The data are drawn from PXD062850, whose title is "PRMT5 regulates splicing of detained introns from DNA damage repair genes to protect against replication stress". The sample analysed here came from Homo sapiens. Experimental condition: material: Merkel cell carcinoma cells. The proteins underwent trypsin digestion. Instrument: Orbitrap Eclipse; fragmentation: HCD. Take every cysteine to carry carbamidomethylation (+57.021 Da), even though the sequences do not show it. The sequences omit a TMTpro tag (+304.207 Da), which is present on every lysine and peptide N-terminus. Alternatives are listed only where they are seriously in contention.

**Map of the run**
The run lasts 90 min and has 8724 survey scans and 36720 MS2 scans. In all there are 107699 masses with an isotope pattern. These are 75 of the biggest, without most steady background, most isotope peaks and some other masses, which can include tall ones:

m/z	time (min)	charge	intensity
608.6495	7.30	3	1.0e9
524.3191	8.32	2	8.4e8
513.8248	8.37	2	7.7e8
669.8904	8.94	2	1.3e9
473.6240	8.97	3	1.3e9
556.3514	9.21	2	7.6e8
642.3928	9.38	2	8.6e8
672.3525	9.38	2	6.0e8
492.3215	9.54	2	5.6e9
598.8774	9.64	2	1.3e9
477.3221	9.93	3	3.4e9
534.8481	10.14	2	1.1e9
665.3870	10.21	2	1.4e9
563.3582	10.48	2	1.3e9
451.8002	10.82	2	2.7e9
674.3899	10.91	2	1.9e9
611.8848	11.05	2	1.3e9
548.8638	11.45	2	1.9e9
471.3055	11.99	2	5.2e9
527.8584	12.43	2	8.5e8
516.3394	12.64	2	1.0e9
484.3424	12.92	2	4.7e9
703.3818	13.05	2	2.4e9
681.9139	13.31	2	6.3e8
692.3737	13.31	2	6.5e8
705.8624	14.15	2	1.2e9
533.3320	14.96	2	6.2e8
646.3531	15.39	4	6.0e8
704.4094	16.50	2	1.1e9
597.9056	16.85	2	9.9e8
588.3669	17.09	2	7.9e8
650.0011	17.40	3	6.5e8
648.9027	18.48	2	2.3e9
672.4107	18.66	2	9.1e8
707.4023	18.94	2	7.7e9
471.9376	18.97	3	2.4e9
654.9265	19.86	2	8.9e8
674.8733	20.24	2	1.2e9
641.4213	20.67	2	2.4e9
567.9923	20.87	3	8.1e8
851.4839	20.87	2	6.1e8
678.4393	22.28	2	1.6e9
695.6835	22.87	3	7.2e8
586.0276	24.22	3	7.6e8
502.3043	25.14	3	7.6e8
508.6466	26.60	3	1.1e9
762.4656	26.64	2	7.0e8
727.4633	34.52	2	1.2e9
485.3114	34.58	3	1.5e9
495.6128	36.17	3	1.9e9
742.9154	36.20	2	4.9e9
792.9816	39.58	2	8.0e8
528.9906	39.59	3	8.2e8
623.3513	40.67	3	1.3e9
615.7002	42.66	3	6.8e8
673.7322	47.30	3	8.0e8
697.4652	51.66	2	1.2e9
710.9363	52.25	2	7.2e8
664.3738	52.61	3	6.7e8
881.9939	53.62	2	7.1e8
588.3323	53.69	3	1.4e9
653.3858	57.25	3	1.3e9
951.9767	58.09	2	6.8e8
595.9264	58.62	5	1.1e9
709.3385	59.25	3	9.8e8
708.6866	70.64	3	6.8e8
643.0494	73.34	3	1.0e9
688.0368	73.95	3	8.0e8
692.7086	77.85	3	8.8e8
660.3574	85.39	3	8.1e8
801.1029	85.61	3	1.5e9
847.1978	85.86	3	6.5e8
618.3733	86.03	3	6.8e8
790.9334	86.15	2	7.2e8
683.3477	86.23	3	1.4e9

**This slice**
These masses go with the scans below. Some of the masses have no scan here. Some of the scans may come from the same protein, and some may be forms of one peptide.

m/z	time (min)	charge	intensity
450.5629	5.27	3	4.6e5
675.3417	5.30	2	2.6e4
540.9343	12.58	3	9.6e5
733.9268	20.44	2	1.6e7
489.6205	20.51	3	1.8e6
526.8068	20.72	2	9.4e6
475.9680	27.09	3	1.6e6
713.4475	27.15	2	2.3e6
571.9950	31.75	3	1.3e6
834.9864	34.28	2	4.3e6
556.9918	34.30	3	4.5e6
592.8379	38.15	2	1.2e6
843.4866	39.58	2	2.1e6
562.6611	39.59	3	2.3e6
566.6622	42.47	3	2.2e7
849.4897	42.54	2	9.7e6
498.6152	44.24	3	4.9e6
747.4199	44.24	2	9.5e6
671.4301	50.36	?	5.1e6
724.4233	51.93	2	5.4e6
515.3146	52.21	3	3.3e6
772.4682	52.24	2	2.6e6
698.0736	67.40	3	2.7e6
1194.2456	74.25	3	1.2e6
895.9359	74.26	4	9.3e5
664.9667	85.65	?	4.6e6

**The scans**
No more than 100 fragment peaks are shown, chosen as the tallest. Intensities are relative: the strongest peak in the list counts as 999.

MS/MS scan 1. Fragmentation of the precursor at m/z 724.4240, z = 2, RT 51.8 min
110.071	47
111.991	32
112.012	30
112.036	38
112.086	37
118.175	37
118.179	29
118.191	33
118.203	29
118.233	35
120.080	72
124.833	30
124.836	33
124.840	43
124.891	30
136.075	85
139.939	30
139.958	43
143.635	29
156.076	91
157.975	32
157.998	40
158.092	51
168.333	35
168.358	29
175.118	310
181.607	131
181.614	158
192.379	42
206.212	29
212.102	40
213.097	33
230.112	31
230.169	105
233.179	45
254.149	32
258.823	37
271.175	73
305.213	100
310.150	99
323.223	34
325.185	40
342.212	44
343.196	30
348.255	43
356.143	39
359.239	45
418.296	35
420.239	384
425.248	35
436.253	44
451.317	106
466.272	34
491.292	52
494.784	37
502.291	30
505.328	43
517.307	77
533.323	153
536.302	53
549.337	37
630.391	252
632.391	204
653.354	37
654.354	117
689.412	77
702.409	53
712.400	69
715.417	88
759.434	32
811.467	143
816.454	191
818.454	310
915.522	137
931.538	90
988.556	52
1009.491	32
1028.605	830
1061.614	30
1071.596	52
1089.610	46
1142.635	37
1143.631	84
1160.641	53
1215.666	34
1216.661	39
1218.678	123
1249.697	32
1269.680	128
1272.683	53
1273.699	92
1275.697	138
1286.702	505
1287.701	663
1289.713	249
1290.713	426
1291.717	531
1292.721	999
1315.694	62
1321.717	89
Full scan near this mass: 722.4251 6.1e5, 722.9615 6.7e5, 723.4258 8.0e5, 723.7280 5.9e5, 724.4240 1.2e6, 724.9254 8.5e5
Shortlist:
- DLVGELGTALR - 0.99
From: Tissue alpha-L-fucosidase (FUCA1, P04066)
Assignments:
175.12 → y(1)
359.24 → y(3)
517.31 → y(5)
630.39 → y(6)
759.43 → y(7)
816.45 → y(8)
915.52 → y(9)
1028.61 → y(10)
420.24 → b(1)
533.32 → b(2)
632.39 → b(3)
689.41 → b(4)
818.45 → b(5)
931.54 → b(6)
988.56 → b(7)
1089.61 → b(8)
1160.64 → b(9)
158.09 → y(1)-NH3
271.18 → y(2)-NH3
342.21 → y(3)-NH3
1071.60 → b(8)-H2O
1142.64 → b(9)-H2O
505.33 → a(2)
1061.61 → a(8)
715.42 → precursor-H2O²⁺
212.10 → internal-GTA-H2O
230.11 → internal-GTA
343.20 → internal-LGTA
112.09 → immonium R-NH3
305.21 → whole tag

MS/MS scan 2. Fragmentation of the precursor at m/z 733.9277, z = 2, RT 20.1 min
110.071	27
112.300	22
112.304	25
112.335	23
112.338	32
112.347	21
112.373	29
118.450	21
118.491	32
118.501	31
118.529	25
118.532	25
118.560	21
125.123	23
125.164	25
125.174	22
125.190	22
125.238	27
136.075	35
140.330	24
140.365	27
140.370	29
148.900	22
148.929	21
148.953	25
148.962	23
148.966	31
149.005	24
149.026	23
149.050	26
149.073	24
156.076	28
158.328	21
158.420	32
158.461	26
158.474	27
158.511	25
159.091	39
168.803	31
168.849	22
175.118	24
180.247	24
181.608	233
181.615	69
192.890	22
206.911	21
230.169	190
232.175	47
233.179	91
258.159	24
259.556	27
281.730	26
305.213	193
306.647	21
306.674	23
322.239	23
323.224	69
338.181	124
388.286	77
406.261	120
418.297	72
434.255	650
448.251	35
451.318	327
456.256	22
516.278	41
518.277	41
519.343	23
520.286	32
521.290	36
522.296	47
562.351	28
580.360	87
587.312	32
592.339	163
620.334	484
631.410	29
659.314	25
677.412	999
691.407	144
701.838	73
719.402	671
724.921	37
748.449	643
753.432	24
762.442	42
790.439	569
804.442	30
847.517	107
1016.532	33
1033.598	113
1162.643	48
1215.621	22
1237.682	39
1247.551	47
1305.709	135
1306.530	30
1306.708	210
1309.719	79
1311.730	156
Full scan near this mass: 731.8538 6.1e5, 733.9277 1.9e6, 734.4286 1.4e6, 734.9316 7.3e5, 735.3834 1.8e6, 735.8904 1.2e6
Shortlist:
- EWVAPEK - 0.99
From: Protein arginine N-methyltransferase 5 (PRMT5, O14744)
Assignments:
451.32 → y(1)
580.36 → y(2)
677.41 → y(3)
748.45 → y(4)
847.52 → y(5)
1033.60 → y(6)
434.26 → b(1)
620.33 → b(2)
719.40 → b(3)
790.44 → b(4)
1016.53 → b(6)
562.35 → y(2)-H2O
406.26 → a(1)
592.34 → a(2)
691.41 → a(3)
762.44 → a(4)
724.92 → precursor-H2O²⁺
159.09 → immonium W
305.21 → whole tag

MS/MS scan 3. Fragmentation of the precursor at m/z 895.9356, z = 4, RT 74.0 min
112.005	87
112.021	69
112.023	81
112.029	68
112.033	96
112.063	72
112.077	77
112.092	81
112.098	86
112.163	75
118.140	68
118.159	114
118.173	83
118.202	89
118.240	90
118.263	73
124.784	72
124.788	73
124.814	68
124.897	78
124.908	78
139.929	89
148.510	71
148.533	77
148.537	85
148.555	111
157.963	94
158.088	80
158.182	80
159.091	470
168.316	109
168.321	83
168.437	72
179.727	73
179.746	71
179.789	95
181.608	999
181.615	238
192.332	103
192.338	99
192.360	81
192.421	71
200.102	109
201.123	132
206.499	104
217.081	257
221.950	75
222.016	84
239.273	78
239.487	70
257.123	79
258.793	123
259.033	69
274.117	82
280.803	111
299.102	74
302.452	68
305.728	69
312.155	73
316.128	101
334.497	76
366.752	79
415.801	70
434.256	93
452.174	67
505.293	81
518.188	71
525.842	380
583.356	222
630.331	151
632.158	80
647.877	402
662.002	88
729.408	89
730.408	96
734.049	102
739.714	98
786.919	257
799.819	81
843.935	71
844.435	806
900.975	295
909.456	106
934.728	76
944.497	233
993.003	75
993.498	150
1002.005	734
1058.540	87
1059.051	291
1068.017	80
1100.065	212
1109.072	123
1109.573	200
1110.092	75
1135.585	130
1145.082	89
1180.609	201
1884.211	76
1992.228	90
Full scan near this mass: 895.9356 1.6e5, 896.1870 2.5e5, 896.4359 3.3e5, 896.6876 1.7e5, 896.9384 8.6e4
Shortlist:
- EALKDEYDDLSDLTAAQQETLSDWES - 0.99
From: Membrane-associated progesterone receptor component 1 (PGRMC1, O00264)
Assignments:
434.26 → b(1)
505.29 → b(2)
525.84 → b(4)²⁺
583.36 → b(5)²⁺
647.88 → b(6)²⁺
729.41 → b(7)²⁺
786.92 → b(8)²⁺
844.44 → b(9)²⁺
900.98 → b(10)²⁺
944.50 → b(11)²⁺
1002.01 → b(12)²⁺
1058.54 → b(13)²⁺
1109.07 → b(14)²⁺
217.08 → y(2)-H2O
518.19 → y(4)-H2O
993.00 → b(12)-H2O²⁺
993.50 → b(12)-NH3²⁺
1100.07 → b(14)-H2O²⁺
1135.59 → b(15)-H2O²⁺
159.09 → immonium W
1109.57 → b(14)²⁺ M+1

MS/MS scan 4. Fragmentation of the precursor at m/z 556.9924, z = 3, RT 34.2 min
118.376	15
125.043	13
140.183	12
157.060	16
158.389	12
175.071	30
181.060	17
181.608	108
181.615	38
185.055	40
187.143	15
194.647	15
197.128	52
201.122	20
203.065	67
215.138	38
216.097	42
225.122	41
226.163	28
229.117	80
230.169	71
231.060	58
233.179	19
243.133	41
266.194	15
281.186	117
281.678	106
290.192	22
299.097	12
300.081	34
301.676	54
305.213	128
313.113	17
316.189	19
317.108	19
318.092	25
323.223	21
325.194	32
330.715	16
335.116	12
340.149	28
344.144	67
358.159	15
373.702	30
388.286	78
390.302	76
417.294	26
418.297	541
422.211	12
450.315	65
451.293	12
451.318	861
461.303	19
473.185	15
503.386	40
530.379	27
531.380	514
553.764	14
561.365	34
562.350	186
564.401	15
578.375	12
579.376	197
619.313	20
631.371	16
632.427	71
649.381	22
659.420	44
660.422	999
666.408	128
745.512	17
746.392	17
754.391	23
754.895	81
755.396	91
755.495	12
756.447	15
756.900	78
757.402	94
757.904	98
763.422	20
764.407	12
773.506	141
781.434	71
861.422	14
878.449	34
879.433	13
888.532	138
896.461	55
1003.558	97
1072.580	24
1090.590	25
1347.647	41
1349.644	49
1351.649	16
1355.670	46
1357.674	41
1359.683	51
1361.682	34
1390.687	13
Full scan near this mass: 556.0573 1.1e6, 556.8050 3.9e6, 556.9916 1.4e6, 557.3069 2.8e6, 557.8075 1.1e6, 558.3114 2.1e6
Shortlist:
- LIELDDSQK - 0.99
From: DENN domain-containing protein 4C (DENND4C, Q5VZ89)
Assignments:
451.32 → y(1)
226.16 → y(1)²⁺
579.38 → y(2)
290.19 → y(2)²⁺
666.41 → y(3)
781.43 → y(4)
896.46 → y(5)
418.30 → b(1)
531.38 → b(2)
660.42 → b(3)
773.51 → b(4)
888.53 → b(5)
1003.56 → b(6)
1090.59 → b(7)
561.37 → y(2)-H2O
562.35 → y(2)-NH3
281.68 → y(2)-NH3²⁺
649.38 → y(3)-NH3
325.19 → y(3)-NH3²⁺
763.42 → y(4)-H2O
764.41 → y(4)-NH3
878.45 → y(5)-H2O
879.43 → y(5)-NH3
755.50 → b(4)-H2O
1072.58 → b(7)-H2O
390.30 → a(1)
503.39 → a(2)
632.43 → a(3)
745.51 → a(4)
175.07 → internal-DS-CO
185.06 → internal-DS-H2O
201.12 → internal-LD-CO
203.07 → internal-DS
215.14 → internal-IE-CO
216.10 → internal-SQ
225.12 → internal-IE-H2O
229.12 → internal-LD
231.06 → internal-DD
243.13 → internal-IE
300.08 → internal-DDS-H2O
318.09 → internal-DDS
340.15 → internal-ELD-H2O
344.14 → internal-LDD
358.16 → internal-ELD
473.19 → internal-ELDD
305.21 → whole tag

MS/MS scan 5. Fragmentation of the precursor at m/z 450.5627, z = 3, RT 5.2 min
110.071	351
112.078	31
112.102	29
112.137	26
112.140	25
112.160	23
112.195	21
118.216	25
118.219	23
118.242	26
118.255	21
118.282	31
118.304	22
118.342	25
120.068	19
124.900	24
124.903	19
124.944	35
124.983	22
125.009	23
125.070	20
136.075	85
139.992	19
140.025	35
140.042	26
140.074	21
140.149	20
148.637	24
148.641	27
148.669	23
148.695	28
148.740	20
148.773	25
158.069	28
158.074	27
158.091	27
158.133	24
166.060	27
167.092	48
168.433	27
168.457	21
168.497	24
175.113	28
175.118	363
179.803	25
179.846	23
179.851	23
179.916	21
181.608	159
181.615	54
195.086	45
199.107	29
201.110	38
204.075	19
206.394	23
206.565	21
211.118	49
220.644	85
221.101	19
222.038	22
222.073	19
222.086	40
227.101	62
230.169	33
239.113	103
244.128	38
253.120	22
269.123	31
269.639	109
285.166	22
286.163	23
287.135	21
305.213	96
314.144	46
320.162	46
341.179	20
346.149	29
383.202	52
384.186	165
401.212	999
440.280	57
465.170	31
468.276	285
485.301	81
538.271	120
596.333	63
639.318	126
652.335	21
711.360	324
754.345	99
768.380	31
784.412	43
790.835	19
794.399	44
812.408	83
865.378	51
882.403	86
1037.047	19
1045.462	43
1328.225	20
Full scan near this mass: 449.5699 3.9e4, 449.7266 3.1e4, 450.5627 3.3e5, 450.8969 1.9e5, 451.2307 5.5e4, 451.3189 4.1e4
Shortlist:
- YQDTHPER - 0.99
From: Mannose-1-phosphate guanylyltransferase regulatory subunit alpha (GMPPA, Q96IJ6)
Assignments:
175.12 → y(1)
401.21 → y(3)
201.11 → y(3)²⁺
538.27 → y(4)
269.64 → y(4)²⁺
639.32 → y(5)
320.16 → y(5)²⁺
754.35 → y(6)
882.40 → y(7)
468.28 → b(1)
596.33 → b(2)
711.36 → b(3)
812.41 → b(4)
158.09 → y(1)-NH3
287.14 → y(2)-NH3
383.20 → y(3)-H2O
384.19 → y(3)-NH3
865.38 → y(7)-NH3
794.40 → b(4)-H2O
440.28 → a(1)
784.41 → a(4)
199.11 → internal-PE-CO
211.12 → internal-TH-CO
221.10 → internal-TH-H2O
227.10 → internal-PE
239.11 → internal-TH
110.07 → immonium H
136.08 → immonium Y
305.21 → whole tag

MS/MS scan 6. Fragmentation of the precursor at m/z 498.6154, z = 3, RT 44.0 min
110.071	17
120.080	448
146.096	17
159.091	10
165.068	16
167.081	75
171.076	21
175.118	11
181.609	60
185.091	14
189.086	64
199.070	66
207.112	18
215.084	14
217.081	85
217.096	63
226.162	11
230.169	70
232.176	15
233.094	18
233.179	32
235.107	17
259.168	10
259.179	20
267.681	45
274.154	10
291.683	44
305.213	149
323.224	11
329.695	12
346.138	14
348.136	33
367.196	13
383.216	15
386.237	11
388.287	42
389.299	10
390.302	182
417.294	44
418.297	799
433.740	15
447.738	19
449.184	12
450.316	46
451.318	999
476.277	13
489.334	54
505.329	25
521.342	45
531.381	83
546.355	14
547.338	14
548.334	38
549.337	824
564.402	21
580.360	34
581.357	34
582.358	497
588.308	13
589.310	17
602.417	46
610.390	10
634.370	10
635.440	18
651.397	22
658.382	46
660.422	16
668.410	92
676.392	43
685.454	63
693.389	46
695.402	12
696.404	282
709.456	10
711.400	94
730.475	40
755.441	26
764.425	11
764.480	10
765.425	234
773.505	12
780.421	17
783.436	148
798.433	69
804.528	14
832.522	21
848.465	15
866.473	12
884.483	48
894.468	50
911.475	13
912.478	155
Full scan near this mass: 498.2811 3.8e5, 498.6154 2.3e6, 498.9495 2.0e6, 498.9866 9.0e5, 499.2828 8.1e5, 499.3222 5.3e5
Shortlist:
- IMFSEMK - 0.99
From: DNA ligase 3 (LIG3, P49916)
Assignments:
451.32 → y(1)
226.16 → y(1)²⁺
582.36 → y(2)
291.68 → y(2)²⁺
711.40 → y(3)
798.43 → y(4)
418.30 → b(1)
549.34 → b(2)
696.40 → b(3)
783.44 → b(4)
912.48 → b(5)
693.39 → y(3)-H2O
780.42 → y(4)-H2O
765.43 → b(4)-H2O
894.47 → b(5)-H2O
390.30 → a(1)
521.34 → a(2)
668.41 → a(3)
755.44 → a(4)
884.48 → a(5)
189.09 → internal-SE-CO
199.07 → internal-SE-H2O
207.11 → internal-FS-CO
217.08 → internal-SE
217.10 → internal-FS-H2O
235.11 → internal-FS
120.08 → immonium F
305.21 → whole tag

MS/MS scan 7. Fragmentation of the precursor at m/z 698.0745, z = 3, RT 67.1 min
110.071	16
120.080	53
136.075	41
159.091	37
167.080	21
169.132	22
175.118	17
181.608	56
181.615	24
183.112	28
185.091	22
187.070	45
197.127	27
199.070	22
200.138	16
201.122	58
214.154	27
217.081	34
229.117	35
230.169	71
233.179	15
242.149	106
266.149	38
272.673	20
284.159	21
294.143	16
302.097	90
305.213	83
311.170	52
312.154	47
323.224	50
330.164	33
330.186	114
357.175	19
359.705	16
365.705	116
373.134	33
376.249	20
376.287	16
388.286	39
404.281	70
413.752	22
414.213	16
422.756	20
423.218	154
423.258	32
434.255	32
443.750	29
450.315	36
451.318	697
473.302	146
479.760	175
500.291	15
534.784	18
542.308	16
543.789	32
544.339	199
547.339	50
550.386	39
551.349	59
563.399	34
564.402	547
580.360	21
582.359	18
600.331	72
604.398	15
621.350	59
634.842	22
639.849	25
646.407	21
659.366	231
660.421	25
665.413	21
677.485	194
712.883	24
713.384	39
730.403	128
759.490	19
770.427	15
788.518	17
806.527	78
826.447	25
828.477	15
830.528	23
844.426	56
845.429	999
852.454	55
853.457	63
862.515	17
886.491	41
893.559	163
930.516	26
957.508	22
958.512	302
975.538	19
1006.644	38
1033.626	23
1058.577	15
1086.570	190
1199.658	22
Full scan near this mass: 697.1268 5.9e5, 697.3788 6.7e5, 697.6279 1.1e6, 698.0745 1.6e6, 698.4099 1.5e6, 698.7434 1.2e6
Shortlist:
- PAADADLQLSEILK - 0.99
From: Chromodomain-helicase-DNA-binding protein 1-like (CHD1L, Q86WJ1)
Assignments:
451.32 → y(1)
564.40 → y(2)
677.49 → y(3)
806.53 → y(4)
893.56 → y(5)
1006.64 → y(6)
473.30 → b(2)
544.34 → b(3)
659.37 → b(4)
730.40 → b(5)
845.43 → b(6)
958.51 → b(7)
1086.57 → b(8)
1199.66 → b(9)
788.52 → y(4)-H2O
930.52 → a(7)
1058.58 → a(8)
183.11 → internal-LS-H2O
187.07 → internal-AD
199.07 → internal-SE-H2O
201.12 → internal-LS
214.15 → internal-LQ-CO
217.08 → internal-SE
229.12 → internal-DL
242.15 → internal-LQ
302.10 → internal-DAD
312.15 → internal-LSE-H2O
330.16 → internal-LSE
357.18 → internal-DLQ
373.13 → internal-ADAD
305.21 → whole tag

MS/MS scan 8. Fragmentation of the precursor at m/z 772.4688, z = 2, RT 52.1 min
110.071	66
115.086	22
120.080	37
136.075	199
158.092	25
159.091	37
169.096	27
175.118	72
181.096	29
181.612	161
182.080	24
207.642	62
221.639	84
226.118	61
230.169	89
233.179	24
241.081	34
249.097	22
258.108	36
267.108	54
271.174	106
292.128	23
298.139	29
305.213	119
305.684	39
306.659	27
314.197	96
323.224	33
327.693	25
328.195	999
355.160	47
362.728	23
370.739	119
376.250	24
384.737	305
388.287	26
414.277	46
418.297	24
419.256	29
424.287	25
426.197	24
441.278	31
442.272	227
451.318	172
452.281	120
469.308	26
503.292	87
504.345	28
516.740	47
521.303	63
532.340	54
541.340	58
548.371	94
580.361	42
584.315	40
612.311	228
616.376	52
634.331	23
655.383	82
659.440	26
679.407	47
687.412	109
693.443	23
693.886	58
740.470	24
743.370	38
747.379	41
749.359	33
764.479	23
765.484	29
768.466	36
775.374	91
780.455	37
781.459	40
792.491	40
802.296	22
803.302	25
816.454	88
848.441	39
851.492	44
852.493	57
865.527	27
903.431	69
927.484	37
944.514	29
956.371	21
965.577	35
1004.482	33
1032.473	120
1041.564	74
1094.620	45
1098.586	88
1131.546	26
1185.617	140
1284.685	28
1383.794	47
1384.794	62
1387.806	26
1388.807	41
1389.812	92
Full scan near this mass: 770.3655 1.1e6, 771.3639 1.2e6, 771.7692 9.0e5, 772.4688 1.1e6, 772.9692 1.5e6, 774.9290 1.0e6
Shortlist:
- GGLFTALEK - 0.90
From: Chromodomain-helicase-DNA-binding protein 1-like (CHD1L, Q86WJ1)
Assignments:
451.32 → y(1)
580.36 → y(2)
693.44 → y(3)
764.48 → y(4)
865.53 → y(5)
419.26 → b(2)
532.34 → b(3)
679.41 → b(4)
780.46 → b(5)
851.49 → b(6)
504.35 → a(3)
120.08 → immonium F
305.21 → whole tag

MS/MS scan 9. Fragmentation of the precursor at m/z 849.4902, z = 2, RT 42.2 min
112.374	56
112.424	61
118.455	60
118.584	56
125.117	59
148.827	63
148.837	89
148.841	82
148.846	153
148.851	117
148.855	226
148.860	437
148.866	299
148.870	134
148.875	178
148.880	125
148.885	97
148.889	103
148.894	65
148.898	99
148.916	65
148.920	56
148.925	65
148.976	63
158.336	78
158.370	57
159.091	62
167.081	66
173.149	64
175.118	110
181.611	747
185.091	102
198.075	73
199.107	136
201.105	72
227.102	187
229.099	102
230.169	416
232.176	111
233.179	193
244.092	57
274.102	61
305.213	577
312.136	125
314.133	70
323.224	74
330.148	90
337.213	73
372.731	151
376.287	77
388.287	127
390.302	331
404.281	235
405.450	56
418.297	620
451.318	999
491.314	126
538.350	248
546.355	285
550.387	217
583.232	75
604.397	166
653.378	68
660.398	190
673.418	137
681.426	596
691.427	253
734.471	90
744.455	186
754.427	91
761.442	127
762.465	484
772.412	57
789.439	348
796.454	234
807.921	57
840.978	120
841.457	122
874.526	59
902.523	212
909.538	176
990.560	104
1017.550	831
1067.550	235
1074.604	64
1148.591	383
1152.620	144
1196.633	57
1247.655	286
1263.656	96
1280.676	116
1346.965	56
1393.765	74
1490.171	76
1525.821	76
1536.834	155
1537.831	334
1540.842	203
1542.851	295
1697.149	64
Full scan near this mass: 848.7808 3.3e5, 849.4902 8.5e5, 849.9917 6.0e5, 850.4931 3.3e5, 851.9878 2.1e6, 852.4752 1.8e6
Shortlist:
- LQNELDMVK - 0.99
From: DNA ligase 3 (LIG3, P49916)
Assignments:
451.32 → y(1)
550.39 → y(2)
681.43 → y(3)
796.45 → y(4)
909.54 → y(5)
1152.62 → y(7)
1280.68 → y(8)
418.30 → b(1)
546.36 → b(2)
660.40 → b(3)
789.44 → b(4)
902.52 → b(5)
1017.55 → b(6)
1148.59 → b(7)
1247.66 → b(8)
1263.66 → y(8)-NH3
772.41 → b(4)-NH3
390.30 → a(1)
761.44 → a(4)
874.53 → a(5)
840.98 → precursor-NH3²⁺
305.21 → whole tag

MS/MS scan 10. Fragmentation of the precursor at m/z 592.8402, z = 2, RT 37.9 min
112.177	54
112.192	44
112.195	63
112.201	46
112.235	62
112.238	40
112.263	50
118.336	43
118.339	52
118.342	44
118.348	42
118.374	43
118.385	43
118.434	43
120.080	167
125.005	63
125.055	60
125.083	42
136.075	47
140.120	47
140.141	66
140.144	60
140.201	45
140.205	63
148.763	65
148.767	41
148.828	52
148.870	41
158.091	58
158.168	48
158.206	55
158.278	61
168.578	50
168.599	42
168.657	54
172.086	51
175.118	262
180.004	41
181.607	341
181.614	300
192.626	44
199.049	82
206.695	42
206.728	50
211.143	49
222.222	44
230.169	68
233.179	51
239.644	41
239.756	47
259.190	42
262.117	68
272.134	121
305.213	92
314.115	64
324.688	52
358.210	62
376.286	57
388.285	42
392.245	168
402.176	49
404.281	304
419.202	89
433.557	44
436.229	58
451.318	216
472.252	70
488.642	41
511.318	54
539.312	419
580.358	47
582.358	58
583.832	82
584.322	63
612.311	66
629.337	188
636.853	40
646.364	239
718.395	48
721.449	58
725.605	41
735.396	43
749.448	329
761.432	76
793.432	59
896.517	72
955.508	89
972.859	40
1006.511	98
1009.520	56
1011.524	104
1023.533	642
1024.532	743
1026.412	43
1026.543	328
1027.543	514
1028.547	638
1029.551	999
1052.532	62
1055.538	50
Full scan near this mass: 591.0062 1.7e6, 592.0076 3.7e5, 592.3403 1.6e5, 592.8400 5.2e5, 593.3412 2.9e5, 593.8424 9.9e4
Shortlist:
- SFPLFNR - 0.95
From: Choline transporter-like protein 3 (SLC44A3, Q8N4M1)
Assignments:
175.12 → y(1)
436.23 → y(3)
646.36 → y(5)
793.43 → y(6)
392.25 → b(1)
539.31 → b(2)
749.45 → b(4)
896.52 → b(5)
158.09 → y(1)-NH3
272.13 → y(2)-NH3
419.20 → y(3)-NH3
629.34 → y(5)-NH3
511.32 → a(2)
721.45 → a(4)
583.83 → precursor-H2O²⁺
584.32 → precursor-NH3²⁺
358.21 → internal-FPL
472.25 → internal-PLFN
120.08 → immonium F
305.21 → whole tag

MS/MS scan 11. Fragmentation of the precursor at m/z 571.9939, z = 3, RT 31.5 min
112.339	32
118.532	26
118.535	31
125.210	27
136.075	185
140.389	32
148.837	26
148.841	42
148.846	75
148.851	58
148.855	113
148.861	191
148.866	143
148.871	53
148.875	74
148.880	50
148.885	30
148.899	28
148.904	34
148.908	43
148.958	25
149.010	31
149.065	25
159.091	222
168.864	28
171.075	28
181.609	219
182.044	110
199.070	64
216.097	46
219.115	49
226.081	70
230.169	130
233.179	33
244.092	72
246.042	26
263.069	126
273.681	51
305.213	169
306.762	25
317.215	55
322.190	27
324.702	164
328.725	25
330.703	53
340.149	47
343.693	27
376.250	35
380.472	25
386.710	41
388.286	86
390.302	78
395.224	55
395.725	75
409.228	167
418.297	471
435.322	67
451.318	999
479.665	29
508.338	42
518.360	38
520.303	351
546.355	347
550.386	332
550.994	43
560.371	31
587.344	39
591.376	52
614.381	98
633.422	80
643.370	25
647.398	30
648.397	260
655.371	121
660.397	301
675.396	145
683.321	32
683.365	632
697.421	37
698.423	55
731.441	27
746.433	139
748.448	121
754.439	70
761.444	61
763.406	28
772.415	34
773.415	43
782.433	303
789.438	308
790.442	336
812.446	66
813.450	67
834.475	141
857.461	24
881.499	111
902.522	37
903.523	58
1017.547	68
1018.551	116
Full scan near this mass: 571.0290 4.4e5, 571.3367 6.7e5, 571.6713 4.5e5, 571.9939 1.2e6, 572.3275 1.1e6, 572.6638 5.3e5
Compared with scan 9, this peptide measures about 15.99 Da heavier. Shared peaks include scan 9's b(1), b(2), b(3), b(4), b(5), b(6), y(1) and y(2). Moved by the same mass: scan 9's y(3) to 697.42, y(4) to 812.45.
Shortlist:
- LQNELDM(+15.99)VK - 0.99
From: DNA ligase 3 (LIG3, P49916)
Assignments:
451.32 → y(1)
550.39 → y(2)
697.42 → y(3)
812.45 → y(4)
418.30 → b(1)
546.36 → b(2)
660.40 → b(3)
789.44 → b(4)
902.52 → b(5)
1017.55 → b(6)
633.42 → y(3)-CH4SO
748.45 → y(4)-CH4SO
643.37 → b(3)-NH3
772.42 → b(4)-NH3
390.30 → a(1)
518.36 → a(2)
761.44 → a(4)
305.21 → whole tag
813.45 → y(4) M+1

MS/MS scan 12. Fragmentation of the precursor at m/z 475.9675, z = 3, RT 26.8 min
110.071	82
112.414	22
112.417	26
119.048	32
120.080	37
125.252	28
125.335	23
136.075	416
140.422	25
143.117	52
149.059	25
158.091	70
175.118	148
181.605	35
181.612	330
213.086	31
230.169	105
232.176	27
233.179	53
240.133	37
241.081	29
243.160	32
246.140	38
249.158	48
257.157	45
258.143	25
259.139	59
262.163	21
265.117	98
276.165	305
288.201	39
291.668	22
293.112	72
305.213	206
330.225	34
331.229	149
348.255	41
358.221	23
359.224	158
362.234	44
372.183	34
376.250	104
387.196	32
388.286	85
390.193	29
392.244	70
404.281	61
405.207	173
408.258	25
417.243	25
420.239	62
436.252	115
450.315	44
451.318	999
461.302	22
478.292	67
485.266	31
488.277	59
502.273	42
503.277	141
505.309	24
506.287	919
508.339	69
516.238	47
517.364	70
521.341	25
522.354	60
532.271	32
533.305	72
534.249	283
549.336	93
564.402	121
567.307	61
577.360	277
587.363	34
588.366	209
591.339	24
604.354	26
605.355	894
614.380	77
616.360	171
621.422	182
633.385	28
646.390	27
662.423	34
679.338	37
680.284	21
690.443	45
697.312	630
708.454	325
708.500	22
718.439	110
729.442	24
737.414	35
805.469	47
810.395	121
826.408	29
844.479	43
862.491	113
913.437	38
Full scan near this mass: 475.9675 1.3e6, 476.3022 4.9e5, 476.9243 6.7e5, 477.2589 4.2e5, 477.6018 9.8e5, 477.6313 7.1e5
Shortlist:
- SNVLSGIK - 0.99
From: Chromodomain-helicase-DNA-binding protein 1-like (CHD1L, Q86WJ1)
Assignments:
451.32 → y(1)
564.40 → y(2)
621.42 → y(3)
708.45 → y(4)
392.24 → b(1)
506.29 → b(2)
605.36 → b(3)
718.44 → b(4)
805.47 → b(5)
862.49 → b(6)
690.44 → y(4)-H2O
488.28 → b(2)-H2O
844.48 → b(6)-H2O
478.29 → a(2)
577.36 → a(3)
240.13 → internal-LSG-H2O
258.14 → internal-LSG
305.21 → whole tag

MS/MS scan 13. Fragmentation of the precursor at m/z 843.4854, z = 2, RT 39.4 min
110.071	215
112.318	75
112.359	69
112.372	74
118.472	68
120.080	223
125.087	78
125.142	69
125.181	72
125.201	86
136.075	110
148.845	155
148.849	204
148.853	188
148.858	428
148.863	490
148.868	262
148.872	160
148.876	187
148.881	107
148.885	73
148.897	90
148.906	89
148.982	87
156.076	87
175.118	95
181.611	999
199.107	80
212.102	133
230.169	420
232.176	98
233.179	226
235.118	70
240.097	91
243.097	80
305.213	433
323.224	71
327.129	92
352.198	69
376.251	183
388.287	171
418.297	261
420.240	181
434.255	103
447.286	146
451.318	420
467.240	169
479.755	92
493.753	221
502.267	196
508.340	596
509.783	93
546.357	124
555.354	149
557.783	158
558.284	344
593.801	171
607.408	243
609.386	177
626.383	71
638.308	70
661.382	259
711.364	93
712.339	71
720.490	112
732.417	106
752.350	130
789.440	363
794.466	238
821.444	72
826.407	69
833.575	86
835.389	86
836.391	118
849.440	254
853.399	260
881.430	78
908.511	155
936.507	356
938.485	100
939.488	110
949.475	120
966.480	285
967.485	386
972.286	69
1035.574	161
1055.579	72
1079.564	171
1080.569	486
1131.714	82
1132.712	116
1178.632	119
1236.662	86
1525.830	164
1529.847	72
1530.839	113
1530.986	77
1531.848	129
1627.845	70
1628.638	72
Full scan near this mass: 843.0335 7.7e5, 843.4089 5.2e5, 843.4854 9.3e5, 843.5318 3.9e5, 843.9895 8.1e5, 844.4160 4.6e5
Shortlist:
- DW(+31.99)NTLIVGK - 0.90
From: Protein arginine N-methyltransferase 5 (PRMT5, O14744)
Assignments:
451.32 → y(1)
508.34 → y(2)
607.41 → y(3)
720.49 → y(4)
833.58 → y(5)
420.24 → b(1)
638.31 → b(2)
752.35 → b(3)
853.40 → b(4)
966.48 → b(5)
1079.56 → b(6)
1178.63 → b(7)
835.39 → b(4)-H2O
938.49 → a(5)
305.21 → whole tag
939.49 → a(5) M+1

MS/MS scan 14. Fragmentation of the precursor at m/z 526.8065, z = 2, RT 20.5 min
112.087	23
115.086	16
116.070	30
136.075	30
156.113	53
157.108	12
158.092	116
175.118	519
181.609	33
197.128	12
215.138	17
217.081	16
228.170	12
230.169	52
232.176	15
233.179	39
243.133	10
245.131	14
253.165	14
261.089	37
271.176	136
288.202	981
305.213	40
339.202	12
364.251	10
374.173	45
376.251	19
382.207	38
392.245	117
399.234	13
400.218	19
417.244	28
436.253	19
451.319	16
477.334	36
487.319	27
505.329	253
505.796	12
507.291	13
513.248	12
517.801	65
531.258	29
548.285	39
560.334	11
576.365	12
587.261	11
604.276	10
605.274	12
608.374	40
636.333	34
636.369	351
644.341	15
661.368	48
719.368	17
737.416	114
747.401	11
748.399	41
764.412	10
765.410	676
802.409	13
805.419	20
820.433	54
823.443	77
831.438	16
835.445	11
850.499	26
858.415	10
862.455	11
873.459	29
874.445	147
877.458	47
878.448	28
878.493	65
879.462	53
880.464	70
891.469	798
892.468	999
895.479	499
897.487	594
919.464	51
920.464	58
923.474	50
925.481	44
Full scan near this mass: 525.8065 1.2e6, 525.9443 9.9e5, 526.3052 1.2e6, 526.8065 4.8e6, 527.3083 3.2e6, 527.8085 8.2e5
Shortlist: unidentified

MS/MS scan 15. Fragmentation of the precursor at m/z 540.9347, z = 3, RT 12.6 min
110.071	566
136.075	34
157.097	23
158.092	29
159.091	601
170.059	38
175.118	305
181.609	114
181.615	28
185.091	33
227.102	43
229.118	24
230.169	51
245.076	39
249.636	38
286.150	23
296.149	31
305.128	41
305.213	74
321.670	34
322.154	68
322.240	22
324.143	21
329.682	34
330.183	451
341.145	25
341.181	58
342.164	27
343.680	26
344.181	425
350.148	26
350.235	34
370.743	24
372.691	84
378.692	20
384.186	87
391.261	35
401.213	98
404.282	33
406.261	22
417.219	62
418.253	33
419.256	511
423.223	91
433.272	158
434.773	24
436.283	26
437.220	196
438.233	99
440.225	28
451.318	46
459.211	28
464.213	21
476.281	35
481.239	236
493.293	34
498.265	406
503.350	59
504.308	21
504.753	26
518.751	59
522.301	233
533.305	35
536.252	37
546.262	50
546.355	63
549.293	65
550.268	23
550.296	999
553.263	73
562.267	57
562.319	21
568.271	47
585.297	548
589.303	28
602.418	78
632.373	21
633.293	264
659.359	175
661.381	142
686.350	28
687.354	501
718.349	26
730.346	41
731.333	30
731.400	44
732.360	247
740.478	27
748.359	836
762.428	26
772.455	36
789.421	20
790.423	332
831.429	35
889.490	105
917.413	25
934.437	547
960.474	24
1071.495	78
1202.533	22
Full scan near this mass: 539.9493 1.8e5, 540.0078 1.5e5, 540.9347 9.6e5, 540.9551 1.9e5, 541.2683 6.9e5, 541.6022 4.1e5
Shortlist:
- NMHWYSPPER - 0.99
From: Claudin domain-containing protein 1 (CLDND1, Q9NY35)
Assignments:
175.12 → y(1)
401.21 → y(3)
498.27 → y(4)
249.64 → y(4)²⁺
585.30 → y(5)
748.36 → y(6)
934.44 → y(7)
1071.50 → y(8)
536.25 → y(8)²⁺
1202.53 → y(9)
419.26 → b(1)
550.30 → b(2)
687.35 → b(3)
344.18 → b(3)²⁺
437.22 → b(4)²⁺
518.75 → b(5)²⁺
562.27 → b(6)²⁺
158.09 → y(1)-NH3
286.15 → y(2)-H2O
384.19 → y(3)-NH3
481.24 → y(4)-NH3
568.27 → y(5)-NH3
730.35 → y(6)-H2O
731.33 → y(6)-NH3
917.41 → y(7)-NH3
459.21 → y(7)-NH3²⁺
553.26 → b(6)-H2O²⁺
391.26 → a(1)
522.30 → a(2)
659.36 → a(3)
157.10 → internal-SP-CO
185.09 → internal-SP
227.10 → internal-PE
296.15 → internal-HW-CO
322.15 → internal-WY-CO
324.14 → internal-HW
350.15 → internal-WY
110.07 → immonium H
136.08 → immonium Y
159.09 → immonium W
305.21 → whole tag

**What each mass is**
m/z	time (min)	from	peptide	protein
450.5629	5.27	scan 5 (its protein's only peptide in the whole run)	YQDTHPER	GMPPA (rests on one peptide)
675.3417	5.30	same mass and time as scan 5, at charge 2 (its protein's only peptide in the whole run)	YQDTHPER	GMPPA (rests on one peptide)
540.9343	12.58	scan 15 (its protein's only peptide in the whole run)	NMHWYSPPER	CLDND1 (rests on one peptide)
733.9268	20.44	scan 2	EWVAPEK	PRMT5
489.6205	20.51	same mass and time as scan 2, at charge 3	EWVAPEK	PRMT5
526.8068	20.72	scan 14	no label	-
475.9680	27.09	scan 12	SNVLSGIK	CHD1L
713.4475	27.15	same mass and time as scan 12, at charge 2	SNVLSGIK	CHD1L
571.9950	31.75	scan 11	LQNELDM(+15.99)VK	LIG3
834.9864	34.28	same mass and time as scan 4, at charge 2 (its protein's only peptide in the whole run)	LIELDDSQK	DENND4C (rests on one peptide)
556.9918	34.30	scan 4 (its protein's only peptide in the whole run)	LIELDDSQK	DENND4C (rests on one peptide)
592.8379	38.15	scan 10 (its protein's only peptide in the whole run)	SFPLFNR	SLC44A3 (rests on one peptide)
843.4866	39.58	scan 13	DW(+31.99)NTLIVGK	PRMT5
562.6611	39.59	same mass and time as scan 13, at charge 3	DW(+31.99)NTLIVGK	PRMT5
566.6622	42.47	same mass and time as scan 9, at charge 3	LQNELDMVK	LIG3
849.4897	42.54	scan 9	LQNELDMVK	LIG3
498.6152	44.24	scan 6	IMFSEMK	LIG3
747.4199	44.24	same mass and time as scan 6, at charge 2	IMFSEMK	LIG3
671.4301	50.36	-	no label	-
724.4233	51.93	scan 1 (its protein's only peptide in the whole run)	DLVGELGTALR	FUCA1 (rests on one peptide)
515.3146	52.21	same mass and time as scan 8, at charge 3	GGLFTALEK	CHD1L
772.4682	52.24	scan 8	GGLFTALEK	CHD1L
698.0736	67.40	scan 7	PAADADLQLSEILK	CHD1L
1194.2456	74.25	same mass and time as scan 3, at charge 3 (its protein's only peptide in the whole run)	EALKDEYDDLSDLTAAQQETLSDWES	PGRMC1 (rests on one peptide)
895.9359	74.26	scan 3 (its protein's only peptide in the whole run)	EALKDEYDDLSDLTAAQQETLSDWES	PGRMC1 (rests on one peptide)
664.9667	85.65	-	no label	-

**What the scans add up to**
- Scans 2 and 13: 2 peptides of Protein arginine N-methyltransferase 5 (PRMT5, O14744). These scans cover residues 77-85 and 422-428 of its 637 residues.
- Scans 6, 9 and 11: 2 peptides of DNA ligase 3 (LIG3, P49916). These scans cover residues 628-634 and 741-749 of its 1009 residues.
- Scans 7, 8 and 12: 3 peptides of Chromodomain-helicase-DNA-binding protein 1-like (CHD1L, Q86WJ1). These scans cover residues 506-519, 749-757 and 809-816 of its 897 residues.